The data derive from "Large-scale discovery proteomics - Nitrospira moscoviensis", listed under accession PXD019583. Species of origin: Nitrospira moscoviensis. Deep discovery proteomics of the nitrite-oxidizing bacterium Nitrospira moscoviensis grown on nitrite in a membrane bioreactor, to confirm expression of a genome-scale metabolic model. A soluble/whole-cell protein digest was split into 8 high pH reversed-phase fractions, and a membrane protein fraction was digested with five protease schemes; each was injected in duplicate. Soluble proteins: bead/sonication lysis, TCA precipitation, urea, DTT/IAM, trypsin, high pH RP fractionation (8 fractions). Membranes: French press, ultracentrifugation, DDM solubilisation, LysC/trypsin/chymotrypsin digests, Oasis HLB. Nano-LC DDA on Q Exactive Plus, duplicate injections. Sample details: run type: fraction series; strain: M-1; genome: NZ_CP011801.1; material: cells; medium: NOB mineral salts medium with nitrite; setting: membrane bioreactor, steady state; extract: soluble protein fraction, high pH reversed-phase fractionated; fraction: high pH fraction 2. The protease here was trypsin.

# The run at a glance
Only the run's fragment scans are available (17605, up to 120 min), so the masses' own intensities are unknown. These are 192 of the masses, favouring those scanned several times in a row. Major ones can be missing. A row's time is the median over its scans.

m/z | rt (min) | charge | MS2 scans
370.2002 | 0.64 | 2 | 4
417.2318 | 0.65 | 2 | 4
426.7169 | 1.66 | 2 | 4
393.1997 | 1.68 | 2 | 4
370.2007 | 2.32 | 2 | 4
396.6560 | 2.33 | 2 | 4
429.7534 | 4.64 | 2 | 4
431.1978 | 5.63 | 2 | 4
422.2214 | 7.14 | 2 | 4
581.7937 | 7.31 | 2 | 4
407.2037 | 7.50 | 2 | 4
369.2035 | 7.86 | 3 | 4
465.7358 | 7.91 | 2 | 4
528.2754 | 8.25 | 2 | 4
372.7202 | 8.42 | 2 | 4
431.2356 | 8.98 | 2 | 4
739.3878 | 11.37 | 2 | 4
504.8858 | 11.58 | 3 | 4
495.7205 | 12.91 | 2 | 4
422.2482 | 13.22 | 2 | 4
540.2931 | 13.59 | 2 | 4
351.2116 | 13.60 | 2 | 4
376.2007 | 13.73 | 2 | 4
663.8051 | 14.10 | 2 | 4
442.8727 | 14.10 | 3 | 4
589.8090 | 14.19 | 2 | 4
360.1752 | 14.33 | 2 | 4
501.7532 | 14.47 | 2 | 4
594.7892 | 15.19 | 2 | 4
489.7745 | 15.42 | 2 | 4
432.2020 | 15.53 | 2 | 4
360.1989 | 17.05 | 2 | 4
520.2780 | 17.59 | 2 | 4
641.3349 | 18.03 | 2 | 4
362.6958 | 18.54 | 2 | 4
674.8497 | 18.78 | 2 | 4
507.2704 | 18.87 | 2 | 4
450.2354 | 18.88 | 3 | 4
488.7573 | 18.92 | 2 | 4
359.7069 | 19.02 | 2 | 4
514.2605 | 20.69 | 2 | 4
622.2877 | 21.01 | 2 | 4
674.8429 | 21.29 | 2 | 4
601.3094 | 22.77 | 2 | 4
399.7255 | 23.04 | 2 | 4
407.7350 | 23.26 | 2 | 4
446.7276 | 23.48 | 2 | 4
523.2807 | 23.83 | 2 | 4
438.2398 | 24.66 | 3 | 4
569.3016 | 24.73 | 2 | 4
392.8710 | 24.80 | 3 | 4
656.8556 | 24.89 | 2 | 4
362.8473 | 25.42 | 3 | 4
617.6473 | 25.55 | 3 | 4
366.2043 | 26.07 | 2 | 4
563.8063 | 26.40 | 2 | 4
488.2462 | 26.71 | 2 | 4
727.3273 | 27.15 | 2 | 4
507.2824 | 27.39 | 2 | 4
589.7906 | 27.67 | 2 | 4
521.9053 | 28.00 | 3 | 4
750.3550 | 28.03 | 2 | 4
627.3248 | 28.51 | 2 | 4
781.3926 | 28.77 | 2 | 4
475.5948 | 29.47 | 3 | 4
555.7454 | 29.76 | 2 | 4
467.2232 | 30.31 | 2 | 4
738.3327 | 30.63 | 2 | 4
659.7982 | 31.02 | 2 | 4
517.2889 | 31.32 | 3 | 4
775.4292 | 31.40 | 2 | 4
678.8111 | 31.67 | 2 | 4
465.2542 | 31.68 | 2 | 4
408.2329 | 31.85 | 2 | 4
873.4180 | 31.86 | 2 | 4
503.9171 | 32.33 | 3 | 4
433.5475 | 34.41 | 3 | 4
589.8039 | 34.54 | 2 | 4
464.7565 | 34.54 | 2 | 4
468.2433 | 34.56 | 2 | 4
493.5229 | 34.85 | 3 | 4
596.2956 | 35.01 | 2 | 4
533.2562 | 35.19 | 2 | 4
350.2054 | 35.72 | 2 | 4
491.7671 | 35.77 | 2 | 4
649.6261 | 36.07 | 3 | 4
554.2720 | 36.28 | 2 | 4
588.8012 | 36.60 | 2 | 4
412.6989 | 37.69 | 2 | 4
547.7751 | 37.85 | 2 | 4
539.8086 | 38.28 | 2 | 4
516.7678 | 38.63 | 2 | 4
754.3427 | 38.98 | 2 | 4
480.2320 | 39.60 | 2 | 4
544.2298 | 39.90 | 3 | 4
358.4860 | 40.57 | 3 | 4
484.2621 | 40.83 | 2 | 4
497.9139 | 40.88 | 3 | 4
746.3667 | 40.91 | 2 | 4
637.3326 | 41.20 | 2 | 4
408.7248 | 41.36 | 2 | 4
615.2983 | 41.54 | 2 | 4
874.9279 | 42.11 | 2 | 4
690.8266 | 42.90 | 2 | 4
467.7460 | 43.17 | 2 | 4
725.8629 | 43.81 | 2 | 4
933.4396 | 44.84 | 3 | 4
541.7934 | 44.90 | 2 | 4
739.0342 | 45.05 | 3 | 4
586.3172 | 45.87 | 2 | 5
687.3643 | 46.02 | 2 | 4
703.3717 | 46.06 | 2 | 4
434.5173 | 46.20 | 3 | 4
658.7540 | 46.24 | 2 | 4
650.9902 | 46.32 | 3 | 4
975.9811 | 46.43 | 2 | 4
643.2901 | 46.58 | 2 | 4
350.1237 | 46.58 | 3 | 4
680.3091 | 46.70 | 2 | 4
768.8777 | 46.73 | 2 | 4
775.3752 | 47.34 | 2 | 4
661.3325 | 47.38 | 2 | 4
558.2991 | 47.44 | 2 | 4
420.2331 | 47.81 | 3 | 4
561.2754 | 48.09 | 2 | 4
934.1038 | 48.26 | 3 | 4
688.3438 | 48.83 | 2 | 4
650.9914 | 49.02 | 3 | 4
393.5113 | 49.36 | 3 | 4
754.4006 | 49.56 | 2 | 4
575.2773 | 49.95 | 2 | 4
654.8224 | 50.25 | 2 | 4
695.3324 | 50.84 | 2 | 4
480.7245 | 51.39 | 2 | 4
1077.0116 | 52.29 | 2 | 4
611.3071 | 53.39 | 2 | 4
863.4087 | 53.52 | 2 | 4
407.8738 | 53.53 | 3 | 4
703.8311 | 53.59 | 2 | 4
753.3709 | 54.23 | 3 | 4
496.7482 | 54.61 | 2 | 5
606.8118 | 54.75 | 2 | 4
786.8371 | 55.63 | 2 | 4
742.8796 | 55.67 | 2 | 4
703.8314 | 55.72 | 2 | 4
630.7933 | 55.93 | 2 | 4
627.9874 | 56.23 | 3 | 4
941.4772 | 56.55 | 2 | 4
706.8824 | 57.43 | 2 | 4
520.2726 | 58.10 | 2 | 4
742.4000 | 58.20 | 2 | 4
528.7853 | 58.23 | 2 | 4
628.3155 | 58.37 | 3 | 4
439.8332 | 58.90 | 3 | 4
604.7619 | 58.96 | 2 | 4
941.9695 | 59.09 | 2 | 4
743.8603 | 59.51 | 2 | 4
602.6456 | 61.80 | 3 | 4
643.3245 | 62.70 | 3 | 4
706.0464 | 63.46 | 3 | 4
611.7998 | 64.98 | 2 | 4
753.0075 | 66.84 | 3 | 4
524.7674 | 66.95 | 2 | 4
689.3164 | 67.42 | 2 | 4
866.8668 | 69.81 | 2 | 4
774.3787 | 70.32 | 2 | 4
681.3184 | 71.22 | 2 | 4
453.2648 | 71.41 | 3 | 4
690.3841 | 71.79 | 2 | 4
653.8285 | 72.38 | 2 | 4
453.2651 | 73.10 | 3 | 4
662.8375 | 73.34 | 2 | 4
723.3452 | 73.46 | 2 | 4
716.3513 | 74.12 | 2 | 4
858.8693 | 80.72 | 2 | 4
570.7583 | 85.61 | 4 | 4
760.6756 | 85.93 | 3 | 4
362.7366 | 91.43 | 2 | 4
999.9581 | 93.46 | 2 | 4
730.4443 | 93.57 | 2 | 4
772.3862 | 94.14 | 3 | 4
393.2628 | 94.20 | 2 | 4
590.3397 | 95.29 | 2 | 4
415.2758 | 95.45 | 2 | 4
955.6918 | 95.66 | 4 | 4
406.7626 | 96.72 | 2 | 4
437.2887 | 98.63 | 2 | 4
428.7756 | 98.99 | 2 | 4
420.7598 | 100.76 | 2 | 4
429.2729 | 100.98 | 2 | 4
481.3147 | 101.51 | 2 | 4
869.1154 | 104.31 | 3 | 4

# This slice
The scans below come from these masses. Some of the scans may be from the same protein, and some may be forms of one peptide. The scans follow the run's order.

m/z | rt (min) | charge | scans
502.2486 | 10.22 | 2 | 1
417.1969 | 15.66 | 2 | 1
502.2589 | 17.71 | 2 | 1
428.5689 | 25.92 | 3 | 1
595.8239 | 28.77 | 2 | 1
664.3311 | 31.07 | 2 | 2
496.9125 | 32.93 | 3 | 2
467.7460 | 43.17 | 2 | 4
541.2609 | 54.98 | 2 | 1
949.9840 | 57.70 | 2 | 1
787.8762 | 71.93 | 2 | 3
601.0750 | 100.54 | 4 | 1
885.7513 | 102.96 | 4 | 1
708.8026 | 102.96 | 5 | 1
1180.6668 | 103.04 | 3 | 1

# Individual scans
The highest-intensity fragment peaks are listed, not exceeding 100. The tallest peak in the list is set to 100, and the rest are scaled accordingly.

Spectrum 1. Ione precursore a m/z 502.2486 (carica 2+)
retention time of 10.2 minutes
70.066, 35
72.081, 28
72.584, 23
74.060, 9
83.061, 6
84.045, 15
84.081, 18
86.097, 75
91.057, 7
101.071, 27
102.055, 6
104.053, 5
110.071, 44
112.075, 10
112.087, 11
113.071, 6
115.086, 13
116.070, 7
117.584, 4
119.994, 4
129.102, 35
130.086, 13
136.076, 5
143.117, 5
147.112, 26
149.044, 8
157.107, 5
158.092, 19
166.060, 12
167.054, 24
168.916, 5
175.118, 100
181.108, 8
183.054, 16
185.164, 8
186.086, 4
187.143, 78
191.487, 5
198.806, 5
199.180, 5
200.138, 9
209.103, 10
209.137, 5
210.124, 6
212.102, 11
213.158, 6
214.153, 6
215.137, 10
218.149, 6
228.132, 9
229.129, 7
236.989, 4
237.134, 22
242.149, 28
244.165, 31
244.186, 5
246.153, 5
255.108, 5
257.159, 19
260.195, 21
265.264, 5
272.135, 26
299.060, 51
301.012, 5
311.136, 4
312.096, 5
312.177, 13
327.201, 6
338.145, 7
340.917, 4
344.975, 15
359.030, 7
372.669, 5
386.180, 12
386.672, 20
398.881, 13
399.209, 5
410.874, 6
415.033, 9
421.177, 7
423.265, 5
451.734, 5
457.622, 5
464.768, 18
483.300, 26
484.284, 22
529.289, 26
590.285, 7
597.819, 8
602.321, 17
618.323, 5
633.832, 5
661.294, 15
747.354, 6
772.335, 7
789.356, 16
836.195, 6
Interpretation: TIQGYEHR, probability 0.98
Explained peaks: a1+ = 74.060, E-H2O immonium = 84.045, L/I immonium = 86.097, Q immonium = 101.071, E immonium = 102.055, H immonium = 110.071, R-NH3 immonium = 112.087, Y immonium = 136.076, y1-H2O+ = 157.107, y1-NH3+ = 158.092, y1+ = 175.118, a2+ = 187.143, b2+ = 215.137, y2+ = 312.177, y6-H2O++ = 386.180, y6-NH3++ = 386.672, y7++ = 451.734, y5+ = 661.294, y6-NH3+ = 772.335, y6+ = 789.356

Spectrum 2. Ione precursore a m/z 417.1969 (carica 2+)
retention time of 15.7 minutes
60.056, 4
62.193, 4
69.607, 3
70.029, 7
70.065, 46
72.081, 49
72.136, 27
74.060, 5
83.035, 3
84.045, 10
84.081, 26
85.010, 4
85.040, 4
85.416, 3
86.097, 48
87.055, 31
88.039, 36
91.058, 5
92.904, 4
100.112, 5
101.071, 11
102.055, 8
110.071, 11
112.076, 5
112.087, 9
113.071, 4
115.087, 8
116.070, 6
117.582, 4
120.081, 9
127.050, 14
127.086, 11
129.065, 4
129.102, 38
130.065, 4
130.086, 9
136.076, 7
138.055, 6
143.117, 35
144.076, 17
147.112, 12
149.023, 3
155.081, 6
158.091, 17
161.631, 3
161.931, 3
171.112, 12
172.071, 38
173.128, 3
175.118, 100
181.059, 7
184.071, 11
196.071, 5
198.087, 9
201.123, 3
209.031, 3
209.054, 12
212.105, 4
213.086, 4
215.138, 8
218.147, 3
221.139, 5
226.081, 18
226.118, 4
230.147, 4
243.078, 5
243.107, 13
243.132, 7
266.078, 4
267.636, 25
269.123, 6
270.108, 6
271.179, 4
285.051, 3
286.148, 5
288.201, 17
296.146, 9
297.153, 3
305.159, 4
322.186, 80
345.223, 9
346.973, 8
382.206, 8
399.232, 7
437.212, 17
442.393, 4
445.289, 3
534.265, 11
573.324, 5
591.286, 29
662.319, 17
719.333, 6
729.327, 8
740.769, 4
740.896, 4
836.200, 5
Interpretation: NGAGPDFR, probability 0.99
Explained peaks: P immonium = 70.065, a1+ = 87.055, D immonium = 88.039, GA-CO internal = 101.071, R-NH3 immonium = 112.087, F immonium = 120.081, GP-CO internal = 127.086, GA internal = 129.065, a2+ = 144.076, GP internal = 155.081, y1-NH3+ = 158.091, b2+ = 172.071, y1+ = 175.118, PD internal = 213.086, b3-NH3+ = 226.081, AGP internal = 226.118, b3+ = 243.107, y4++ = 267.636, GPD internal = 270.108, y5++ = 296.146, y2-NH3+ = 305.159, y2+ = 322.186, y3+ = 437.212, y4+ = 534.265, y5+ = 591.286, y6+ = 662.319

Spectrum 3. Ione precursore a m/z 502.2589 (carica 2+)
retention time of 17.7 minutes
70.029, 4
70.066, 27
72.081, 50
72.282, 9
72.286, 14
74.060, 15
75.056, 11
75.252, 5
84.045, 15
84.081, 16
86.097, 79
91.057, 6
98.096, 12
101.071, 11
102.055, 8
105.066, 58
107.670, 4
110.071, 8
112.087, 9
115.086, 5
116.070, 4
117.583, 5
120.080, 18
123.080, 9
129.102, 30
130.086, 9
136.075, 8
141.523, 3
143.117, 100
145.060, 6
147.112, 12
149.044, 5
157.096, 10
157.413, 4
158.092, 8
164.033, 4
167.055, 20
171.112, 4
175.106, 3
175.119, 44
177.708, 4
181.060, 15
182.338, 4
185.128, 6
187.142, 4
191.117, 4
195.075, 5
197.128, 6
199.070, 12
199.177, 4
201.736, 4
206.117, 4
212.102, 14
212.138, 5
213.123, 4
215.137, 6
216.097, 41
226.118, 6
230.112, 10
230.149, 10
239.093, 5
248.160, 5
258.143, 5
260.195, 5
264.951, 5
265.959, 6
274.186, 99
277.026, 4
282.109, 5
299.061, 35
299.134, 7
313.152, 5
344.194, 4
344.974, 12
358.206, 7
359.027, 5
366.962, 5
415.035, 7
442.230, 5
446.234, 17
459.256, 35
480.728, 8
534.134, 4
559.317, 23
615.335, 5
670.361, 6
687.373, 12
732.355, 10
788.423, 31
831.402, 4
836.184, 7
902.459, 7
Interpretation: SQTQLGDVR, probability 0.99
Explained peaks: V immonium = 72.081, T immonium = 74.060, Q-NH3 immonium = 84.045, L/I immonium = 86.097, Q immonium = 101.071, R-NH3 immonium = 112.087, y1-NH3+ = 158.092, y1+ = 175.119, b2-NH3+ = 199.070, b2+ = 216.097, y2+ = 274.186, b3-H2O+ = 299.134, y6++ = 344.194, y4+ = 446.234, y5+ = 559.317, y6+ = 687.373, y7+ = 788.423

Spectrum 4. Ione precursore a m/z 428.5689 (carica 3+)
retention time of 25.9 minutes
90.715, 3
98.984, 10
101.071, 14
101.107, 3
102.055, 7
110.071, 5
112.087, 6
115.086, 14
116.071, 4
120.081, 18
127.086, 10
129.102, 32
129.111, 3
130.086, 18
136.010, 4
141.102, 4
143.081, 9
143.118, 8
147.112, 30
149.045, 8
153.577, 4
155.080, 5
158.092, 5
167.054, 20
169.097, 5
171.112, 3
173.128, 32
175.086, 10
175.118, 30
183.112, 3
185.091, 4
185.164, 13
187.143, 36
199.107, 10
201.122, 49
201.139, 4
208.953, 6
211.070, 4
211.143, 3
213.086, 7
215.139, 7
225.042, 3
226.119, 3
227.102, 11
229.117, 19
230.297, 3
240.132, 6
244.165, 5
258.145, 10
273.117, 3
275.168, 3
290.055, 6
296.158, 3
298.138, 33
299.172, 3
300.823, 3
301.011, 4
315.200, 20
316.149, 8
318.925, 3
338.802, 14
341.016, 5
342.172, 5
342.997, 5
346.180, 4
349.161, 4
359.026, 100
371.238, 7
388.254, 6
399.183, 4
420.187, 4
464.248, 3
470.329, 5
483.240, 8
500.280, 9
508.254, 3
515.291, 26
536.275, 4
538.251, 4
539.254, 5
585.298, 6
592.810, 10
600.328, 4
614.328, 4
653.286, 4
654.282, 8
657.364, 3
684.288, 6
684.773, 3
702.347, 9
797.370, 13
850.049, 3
Interpretation: VLDREAPDLQK, probability 0.80
Explained peaks: Q immonium = 101.071, K immonium = 101.107, E immonium = 102.055, R-NH3 immonium = 112.087, y1-H2O+ = 129.102, y1-NH3+ = 130.086, y1+ = 147.112, a2+ = 185.164, y2-NH3+ = 258.145, y2+ = 275.168, y3+ = 388.254, y9++ = 536.275, y10++ = 592.810, y5+ = 600.328

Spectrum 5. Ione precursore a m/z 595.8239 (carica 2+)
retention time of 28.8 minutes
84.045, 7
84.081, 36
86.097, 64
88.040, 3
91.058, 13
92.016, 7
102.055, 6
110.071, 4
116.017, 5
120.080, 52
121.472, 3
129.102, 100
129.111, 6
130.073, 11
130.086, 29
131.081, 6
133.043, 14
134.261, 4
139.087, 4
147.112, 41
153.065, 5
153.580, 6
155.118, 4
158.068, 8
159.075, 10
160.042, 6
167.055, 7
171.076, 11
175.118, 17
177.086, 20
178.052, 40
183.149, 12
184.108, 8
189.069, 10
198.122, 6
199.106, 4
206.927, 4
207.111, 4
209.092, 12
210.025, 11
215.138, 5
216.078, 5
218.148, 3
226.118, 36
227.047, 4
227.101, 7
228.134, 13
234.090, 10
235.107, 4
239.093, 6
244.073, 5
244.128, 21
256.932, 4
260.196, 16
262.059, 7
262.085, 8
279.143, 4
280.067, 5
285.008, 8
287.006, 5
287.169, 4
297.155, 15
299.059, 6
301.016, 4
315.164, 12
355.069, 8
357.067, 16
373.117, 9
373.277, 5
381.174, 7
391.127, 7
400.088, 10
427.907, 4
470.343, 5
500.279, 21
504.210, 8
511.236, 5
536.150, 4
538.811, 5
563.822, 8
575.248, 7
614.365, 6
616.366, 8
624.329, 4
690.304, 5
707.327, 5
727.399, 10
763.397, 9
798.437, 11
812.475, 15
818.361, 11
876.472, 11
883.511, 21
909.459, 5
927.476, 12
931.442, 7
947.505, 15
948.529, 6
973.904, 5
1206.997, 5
Interpretation: DKALM[Oxidation]DQIIK, probability 0.99
Explained peaks: Q-NH3 immonium = 84.045, K-NH3 immonium = 84.081, L/I immonium = 86.097, a1+ = 88.040, y1-H2O+ = 129.102, y1-NH3+ = 130.086, y1+ = 147.112, b2-H2O+ = 226.118, b2-NH3+ = 227.101, b2+ = 244.128, y2+ = 260.196, b5-H2O++ = 279.143, a3+ = 287.169, b3-H2O+ = 297.155, b3+ = 315.164, y3+ = 373.277, M[Oxidation]DQ internal = 391.127, LM[Oxidation]DQ internal = 504.210, parent-CH4SO++ = 563.822, y5+ = 616.366, b6+ = 690.304, y6+ = 763.397, y7-CH4SO+ = 812.475, b7+ = 818.361, y7+ = 876.472, y8-CH4SO+ = 883.511, b8+ = 931.442, y8+ = 947.505

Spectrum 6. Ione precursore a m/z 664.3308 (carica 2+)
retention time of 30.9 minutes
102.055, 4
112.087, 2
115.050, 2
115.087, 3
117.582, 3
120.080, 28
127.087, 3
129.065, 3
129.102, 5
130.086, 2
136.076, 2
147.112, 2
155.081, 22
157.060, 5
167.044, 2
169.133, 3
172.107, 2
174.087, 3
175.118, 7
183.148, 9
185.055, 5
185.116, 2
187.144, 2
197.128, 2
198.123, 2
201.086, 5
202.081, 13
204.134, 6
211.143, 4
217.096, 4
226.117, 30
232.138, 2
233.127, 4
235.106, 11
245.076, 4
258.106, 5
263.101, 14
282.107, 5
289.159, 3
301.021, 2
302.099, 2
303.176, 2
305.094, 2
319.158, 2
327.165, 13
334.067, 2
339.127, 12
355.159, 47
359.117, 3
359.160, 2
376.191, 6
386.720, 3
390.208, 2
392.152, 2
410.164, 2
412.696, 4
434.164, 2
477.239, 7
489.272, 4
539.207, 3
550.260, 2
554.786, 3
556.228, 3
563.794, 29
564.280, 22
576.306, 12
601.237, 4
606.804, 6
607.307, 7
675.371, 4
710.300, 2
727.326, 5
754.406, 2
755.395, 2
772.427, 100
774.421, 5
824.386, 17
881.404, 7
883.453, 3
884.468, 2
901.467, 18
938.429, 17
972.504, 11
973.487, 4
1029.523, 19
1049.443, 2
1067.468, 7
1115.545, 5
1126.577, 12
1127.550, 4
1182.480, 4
Interpretation: SNPGAEPVSLSGGR, probability 0.98
Explained peaks: E immonium = 102.055, R-NH3 immonium = 112.087, GG internal = 115.050, PG-CO internal = 127.087, GA internal = 129.065, PG internal = 155.081, PV-CO internal = 169.133, a2+ = 174.087, y1+ = 175.118, b2-NH3+ = 185.055, PV internal = 197.128, AE internal = 201.086, b2+ = 202.081, PGA internal = 226.117, y2+ = 232.138, GAE internal = 258.106, b3-NH3+ = 282.107, y3+ = 289.159, b4-NH3+ = 339.127, PGAE internal = 355.159, y4-NH3+ = 359.160, y4+ = 376.191, y8++ = 386.720, b5-NH3+ = 410.164, y5+ = 489.272, b6-NH3+ = 539.207, y12-H2O++ = 554.786, b6+ = 556.228, y12++ = 563.794, y6+ = 576.306, y7+ = 675.371, y8-H2O+ = 754.406, y8-NH3+ = 755.395, y8+ = 772.427, y9-H2O+ = 883.453, y9+ = 901.467, y10+ = 972.504, y11+ = 1029.523, y12+ = 1126.577

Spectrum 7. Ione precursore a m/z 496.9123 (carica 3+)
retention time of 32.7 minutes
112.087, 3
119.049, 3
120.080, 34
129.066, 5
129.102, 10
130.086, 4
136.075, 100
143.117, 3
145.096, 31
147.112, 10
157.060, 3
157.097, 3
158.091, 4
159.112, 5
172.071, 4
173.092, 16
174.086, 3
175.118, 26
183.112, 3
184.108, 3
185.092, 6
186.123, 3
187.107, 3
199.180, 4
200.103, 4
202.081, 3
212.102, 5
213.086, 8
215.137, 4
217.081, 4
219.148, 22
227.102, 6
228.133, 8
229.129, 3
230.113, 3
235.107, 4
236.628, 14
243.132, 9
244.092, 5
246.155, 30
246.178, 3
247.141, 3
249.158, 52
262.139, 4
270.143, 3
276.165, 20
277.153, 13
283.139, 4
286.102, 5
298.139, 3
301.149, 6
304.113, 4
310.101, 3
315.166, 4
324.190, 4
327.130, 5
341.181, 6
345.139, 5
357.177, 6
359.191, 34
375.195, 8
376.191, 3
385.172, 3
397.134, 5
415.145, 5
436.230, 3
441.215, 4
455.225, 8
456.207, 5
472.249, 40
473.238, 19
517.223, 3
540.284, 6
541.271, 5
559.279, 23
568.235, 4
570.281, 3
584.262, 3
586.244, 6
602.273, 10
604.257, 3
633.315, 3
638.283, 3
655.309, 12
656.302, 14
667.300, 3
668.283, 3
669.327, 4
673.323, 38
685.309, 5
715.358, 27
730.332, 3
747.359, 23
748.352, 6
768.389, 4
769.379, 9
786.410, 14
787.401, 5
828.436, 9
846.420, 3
Interpretation: TAQTDSVLNSPEAR, probability 0.99
Explained peaks: R-NH3 immonium = 112.087, a2+ = 145.096, y1-NH3+ = 158.091, b2+ = 173.092, y1+ = 175.118, y2-NH3+ = 229.129, y4++ = 236.628, y2+ = 246.155, b3-H2O+ = 283.139, TDS-H2O internal = 286.102, PEA internal = 298.139, b3+ = 301.149, TDS internal = 304.113, LNS internal = 315.166, QTD-H2O internal = 327.130, QTD internal = 345.139, y3+ = 375.195, b4-NH3+ = 385.172, y4-NH3+ = 455.225, y4+ = 472.249, b5+ = 517.223, y5-H2O+ = 541.271, y5+ = 559.279, b6-H2O+ = 586.244, b6+ = 604.257, y6-H2O+ = 655.309, y6-NH3+ = 656.302, y6+ = 673.323, b7-H2O+ = 685.309, y7-H2O+ = 768.389, y7-NH3+ = 769.379, y7+ = 786.410

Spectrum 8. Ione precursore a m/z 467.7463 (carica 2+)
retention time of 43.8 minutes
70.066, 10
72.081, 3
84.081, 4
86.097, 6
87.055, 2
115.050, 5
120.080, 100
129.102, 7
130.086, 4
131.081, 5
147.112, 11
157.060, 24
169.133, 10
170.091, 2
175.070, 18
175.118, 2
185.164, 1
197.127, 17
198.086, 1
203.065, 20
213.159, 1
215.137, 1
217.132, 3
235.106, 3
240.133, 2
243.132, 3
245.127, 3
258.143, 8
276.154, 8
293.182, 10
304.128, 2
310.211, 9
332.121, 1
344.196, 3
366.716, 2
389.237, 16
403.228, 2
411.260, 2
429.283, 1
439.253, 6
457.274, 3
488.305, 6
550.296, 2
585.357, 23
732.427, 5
Interpretation: SDFPVLEK, probability 0.99
Explained peaks: P immonium = 70.066, V immonium = 72.081, K-NH3 immonium = 84.081, L/I immonium = 86.097, F immonium = 120.080, y1-H2O+ = 129.102, y1-NH3+ = 130.086, y1+ = 147.112, PV-CO internal = 169.133, a2+ = 175.070, VL-CO internal = 185.164, PV internal = 197.127, b2+ = 203.065, VL internal = 213.159, LE-CO internal = 215.137, FP-CO internal = 217.132, LE internal = 243.132, FP internal = 245.127, y2-H2O+ = 258.143, y2+ = 276.154, y5++ = 293.182, PVL internal = 310.211, b3-H2O+ = 332.121, FPV internal = 344.196, y6++ = 366.716, y3+ = 389.237, PVLE internal = 439.253, y4+ = 488.305, y5+ = 585.357, y6+ = 732.427

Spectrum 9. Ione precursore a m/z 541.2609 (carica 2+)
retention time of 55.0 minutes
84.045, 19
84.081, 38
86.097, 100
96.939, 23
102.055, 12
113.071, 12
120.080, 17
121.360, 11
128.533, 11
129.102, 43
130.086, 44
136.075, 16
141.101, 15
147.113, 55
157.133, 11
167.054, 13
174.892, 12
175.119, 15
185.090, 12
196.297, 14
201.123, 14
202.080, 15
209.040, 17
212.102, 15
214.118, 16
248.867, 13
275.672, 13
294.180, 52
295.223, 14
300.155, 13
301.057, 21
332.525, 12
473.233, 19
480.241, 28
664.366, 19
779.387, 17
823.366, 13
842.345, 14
Interpretation: none found

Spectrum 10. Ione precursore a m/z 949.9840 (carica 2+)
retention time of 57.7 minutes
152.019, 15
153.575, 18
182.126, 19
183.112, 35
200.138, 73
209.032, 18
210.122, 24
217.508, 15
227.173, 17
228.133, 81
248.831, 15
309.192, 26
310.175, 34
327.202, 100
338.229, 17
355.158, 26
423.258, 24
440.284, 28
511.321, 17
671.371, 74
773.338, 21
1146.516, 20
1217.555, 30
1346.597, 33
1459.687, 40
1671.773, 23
Interpretation: QVVILEADDASSPEQAVK, probability 0.90
Explained peaks: a2+ = 200.138, b2-H2O+ = 210.122, IL internal = 227.173, b2+ = 228.133, b3-H2O+ = 309.192, b3-NH3+ = 310.175, b3+ = 327.202, PEQ internal = 355.158, b4-NH3+ = 423.258, b4+ = 440.284, y6+ = 671.371, y11+ = 1146.516, y12+ = 1217.555, y13+ = 1346.597, y14+ = 1459.687

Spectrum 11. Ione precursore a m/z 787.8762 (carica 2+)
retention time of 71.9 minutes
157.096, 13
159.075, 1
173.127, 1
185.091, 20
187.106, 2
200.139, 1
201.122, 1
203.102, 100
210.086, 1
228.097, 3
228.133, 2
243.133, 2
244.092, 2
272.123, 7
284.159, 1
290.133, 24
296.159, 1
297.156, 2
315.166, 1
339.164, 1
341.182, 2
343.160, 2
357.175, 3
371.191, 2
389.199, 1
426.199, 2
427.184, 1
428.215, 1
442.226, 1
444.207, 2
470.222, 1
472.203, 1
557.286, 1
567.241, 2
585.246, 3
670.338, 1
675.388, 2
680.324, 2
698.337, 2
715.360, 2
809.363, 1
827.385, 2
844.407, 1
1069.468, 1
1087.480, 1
Interpretation: GTSLENLEADGVVSPS, probability 0.90
Explained peaks: GV internal = 157.096, b2+ = 159.075, SL-CO internal = 173.127, y2-H2O+ = 185.091, VS internal = 187.106, NL-CO internal = 200.139, SL internal = 201.122, y2+ = 203.102, b3-H2O+ = 228.097, NL internal = 228.133, LE internal = 243.133, EN internal = 244.092, y3-H2O+ = 272.123, VSP internal = 284.159, y3+ = 290.133, LEN-H2O internal = 339.164, b4-H2O+ = 341.182, ADGV internal = 343.160, LEN internal = 357.175, y4-H2O+ = 371.191, y4+ = 389.199, SLEN internal = 444.207, b5-H2O+ = 470.222, b6-NH3+ = 585.246, b7-NH3+ = 698.337, b7+ = 715.360, b8-NH3+ = 827.385, b8+ = 844.407, b11-H2O+ = 1069.468, b11+ = 1087.480

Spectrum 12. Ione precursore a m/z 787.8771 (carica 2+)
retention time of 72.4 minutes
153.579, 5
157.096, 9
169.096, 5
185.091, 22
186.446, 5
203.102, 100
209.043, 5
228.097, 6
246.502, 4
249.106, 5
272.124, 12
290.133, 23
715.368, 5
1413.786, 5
Same precursor as scan 11 and at about the same time. The peaks in common include scan 11's b7+, y2+ and y3+.
Interpretation: GTSLENLEADGVVSPS, probability 0.60
Explained peaks: GV internal = 157.096, y2-H2O+ = 185.091, y2+ = 203.102, b3-H2O+ = 228.097, y3-H2O+ = 272.124, y3+ = 290.133, b7+ = 715.368

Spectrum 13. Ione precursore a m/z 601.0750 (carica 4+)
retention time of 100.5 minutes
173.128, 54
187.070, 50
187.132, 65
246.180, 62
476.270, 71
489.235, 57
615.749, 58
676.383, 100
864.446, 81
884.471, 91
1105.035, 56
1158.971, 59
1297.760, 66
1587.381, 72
Interpretation: LDEVKDALLEIGIQGMTVTEVK, probability 0.60
Explained peaks: DA internal = 187.070, y2+ = 246.180, y4+ = 476.270, y6+ = 676.383, y8+ = 864.446, b8+ = 884.471

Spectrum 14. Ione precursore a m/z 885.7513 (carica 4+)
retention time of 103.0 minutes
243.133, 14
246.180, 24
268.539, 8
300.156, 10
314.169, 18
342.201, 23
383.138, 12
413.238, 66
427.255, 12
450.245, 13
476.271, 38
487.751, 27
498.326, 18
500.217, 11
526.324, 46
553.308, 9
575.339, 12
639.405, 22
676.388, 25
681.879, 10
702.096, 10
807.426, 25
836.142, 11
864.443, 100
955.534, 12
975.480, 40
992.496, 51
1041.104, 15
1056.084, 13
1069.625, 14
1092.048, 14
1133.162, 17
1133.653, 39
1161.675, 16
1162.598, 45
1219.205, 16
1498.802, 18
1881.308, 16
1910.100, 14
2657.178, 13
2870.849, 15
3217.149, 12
Interpretation: LVEAIIKPFKLDEVKDALLEIGIQGMTVTEVK, probability 0.90
Explained peaks: LE internal = 243.133, y2+ = 246.180, VEA internal = 300.156, EAI internal = 314.169, b3+ = 342.201, b4+ = 413.238, EAII internal = 427.255, y4+ = 476.271, y9-H2O++ = 487.751, a5+ = 498.326, b5+ = 526.324, y5+ = 575.339, b6+ = 639.405, y6+ = 676.388, y7+ = 807.426, y8+ = 864.443, b26+++ = 955.534, y9-NH3+ = 975.480, y9+ = 992.496, b20++ = 1133.162, y11+ = 1162.598, b17+ = 1910.100

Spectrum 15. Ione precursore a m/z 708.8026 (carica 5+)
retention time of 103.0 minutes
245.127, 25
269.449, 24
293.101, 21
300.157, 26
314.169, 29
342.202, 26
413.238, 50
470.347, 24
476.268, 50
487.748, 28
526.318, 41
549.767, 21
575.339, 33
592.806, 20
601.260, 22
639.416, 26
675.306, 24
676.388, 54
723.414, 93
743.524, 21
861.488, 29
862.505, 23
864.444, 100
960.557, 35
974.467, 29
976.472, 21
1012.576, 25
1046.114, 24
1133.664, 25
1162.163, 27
The same neutral mass as scan 14, in a different charge state and at about the same time. The peaks in common include scan 14's b3+, b4+, b5+, b6+, y4+, y5+, y6+ and y8+.
Interpretation: LVEAIIKPFKLDEVKDALLEIGIQGMTVTEVK, probability 0.90
Explained peaks: PF internal = 245.127, VEA internal = 300.157, EAI internal = 314.169, b3+ = 342.202, b4+ = 413.238, y4+ = 476.268, y9-H2O++ = 487.748, b5+ = 526.318, y5+ = 575.339, b6+ = 639.416, y6+ = 676.388, b15++ = 862.505, y8+ = 864.444

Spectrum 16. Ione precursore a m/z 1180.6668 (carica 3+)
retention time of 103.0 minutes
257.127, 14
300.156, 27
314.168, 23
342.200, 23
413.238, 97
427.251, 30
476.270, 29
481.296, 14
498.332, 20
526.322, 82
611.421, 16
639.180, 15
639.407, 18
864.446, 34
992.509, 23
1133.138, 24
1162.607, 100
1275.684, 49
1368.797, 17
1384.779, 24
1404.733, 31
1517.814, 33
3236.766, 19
The same neutral mass as scan 15, in a different charge state and at about the same time. Shared peaks include that scan's b3+, b4+, b5+, b6+, y4+ and y8+.
Interpretation: LVEAIIKPFKLDEVKDALLEIGIQGMTVTEVK, probability 0.90
Explained peaks: VEA internal = 300.156, EAI internal = 314.168, b3+ = 342.200, b4+ = 413.238, EAII internal = 427.251, y4+ = 476.270, b5+ = 526.322, b6+ = 639.407, y8+ = 864.446, y9+ = 992.509, b20++ = 1133.138, y11+ = 1162.607, y12+ = 1275.684, y13+ = 1404.733, y14+ = 1517.814

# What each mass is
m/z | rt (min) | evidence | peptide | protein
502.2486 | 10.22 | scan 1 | TIQGYEHR | Plastocyanin-like domain-containing protein (A0A0K2GIY6)
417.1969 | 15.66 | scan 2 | NGAGPDFR | Plastocyanin-like domain-containing protein (A0A0K2GIY6)
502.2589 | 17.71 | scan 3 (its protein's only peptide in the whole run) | SQTQLGDVR | Nucleotidyltransferase family protein (A0A0K2GFJ0) (rests on one peptide)
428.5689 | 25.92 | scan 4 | VLDREAPDLQK (uncertain) | Plastocyanin-like domain-containing protein (A0A0K2GIY6), if the peptide is right
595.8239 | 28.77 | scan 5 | DKALM[Oxidation]DQIIK | Uncharacterized protein (A0A0K2GIT2)
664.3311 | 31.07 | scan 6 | SNPGAEPVSLSGGR | Plastocyanin-like domain-containing protein (A0A0K2GIY6)
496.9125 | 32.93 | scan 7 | TAQTDSVLNSPEAR | purE
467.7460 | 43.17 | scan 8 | SDFPVLEK | purE
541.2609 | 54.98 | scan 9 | unknown | -
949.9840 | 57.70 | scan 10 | QVVILEADDASSPEQAVK | Putative Leu/Ile/Val-binding protein, periplasmic-binding component of ABC transport system (A0A0K2G7P8)
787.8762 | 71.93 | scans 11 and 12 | GTSLENLEADGVVSPS | purE
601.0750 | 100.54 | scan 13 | LDEVKDALLEIGIQGMTVTEVK (uncertain) | glnB, if the peptide is right
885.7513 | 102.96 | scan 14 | LVEAIIKPFKLDEVKDALLEIGIQGMTVTEVK | glnB
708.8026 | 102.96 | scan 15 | LVEAIIKPFKLDEVKDALLEIGIQGMTVTEVK | glnB
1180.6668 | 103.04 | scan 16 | LVEAIIKPFKLDEVKDALLEIGIQGMTVTEVK | glnB

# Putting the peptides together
- Scans 1, 2 and 6: 3 peptides of Plastocyanin-like domain-containing protein (NITMOv2_4529, A0A0K2GIY6). These scans cover residues 113-126, 324-331 and 1405-1412 of its 1610 residues. Scan 4 may belong here too.
- Scans 7, 8 and 11: 3 peptides of N5-carboxyaminoimidazole ribonucleotide mutase (purE, A0A0K2GI72). These scans cover residues 34-41 and 167-196 of its 196 residues. Scan 12 may belong here too.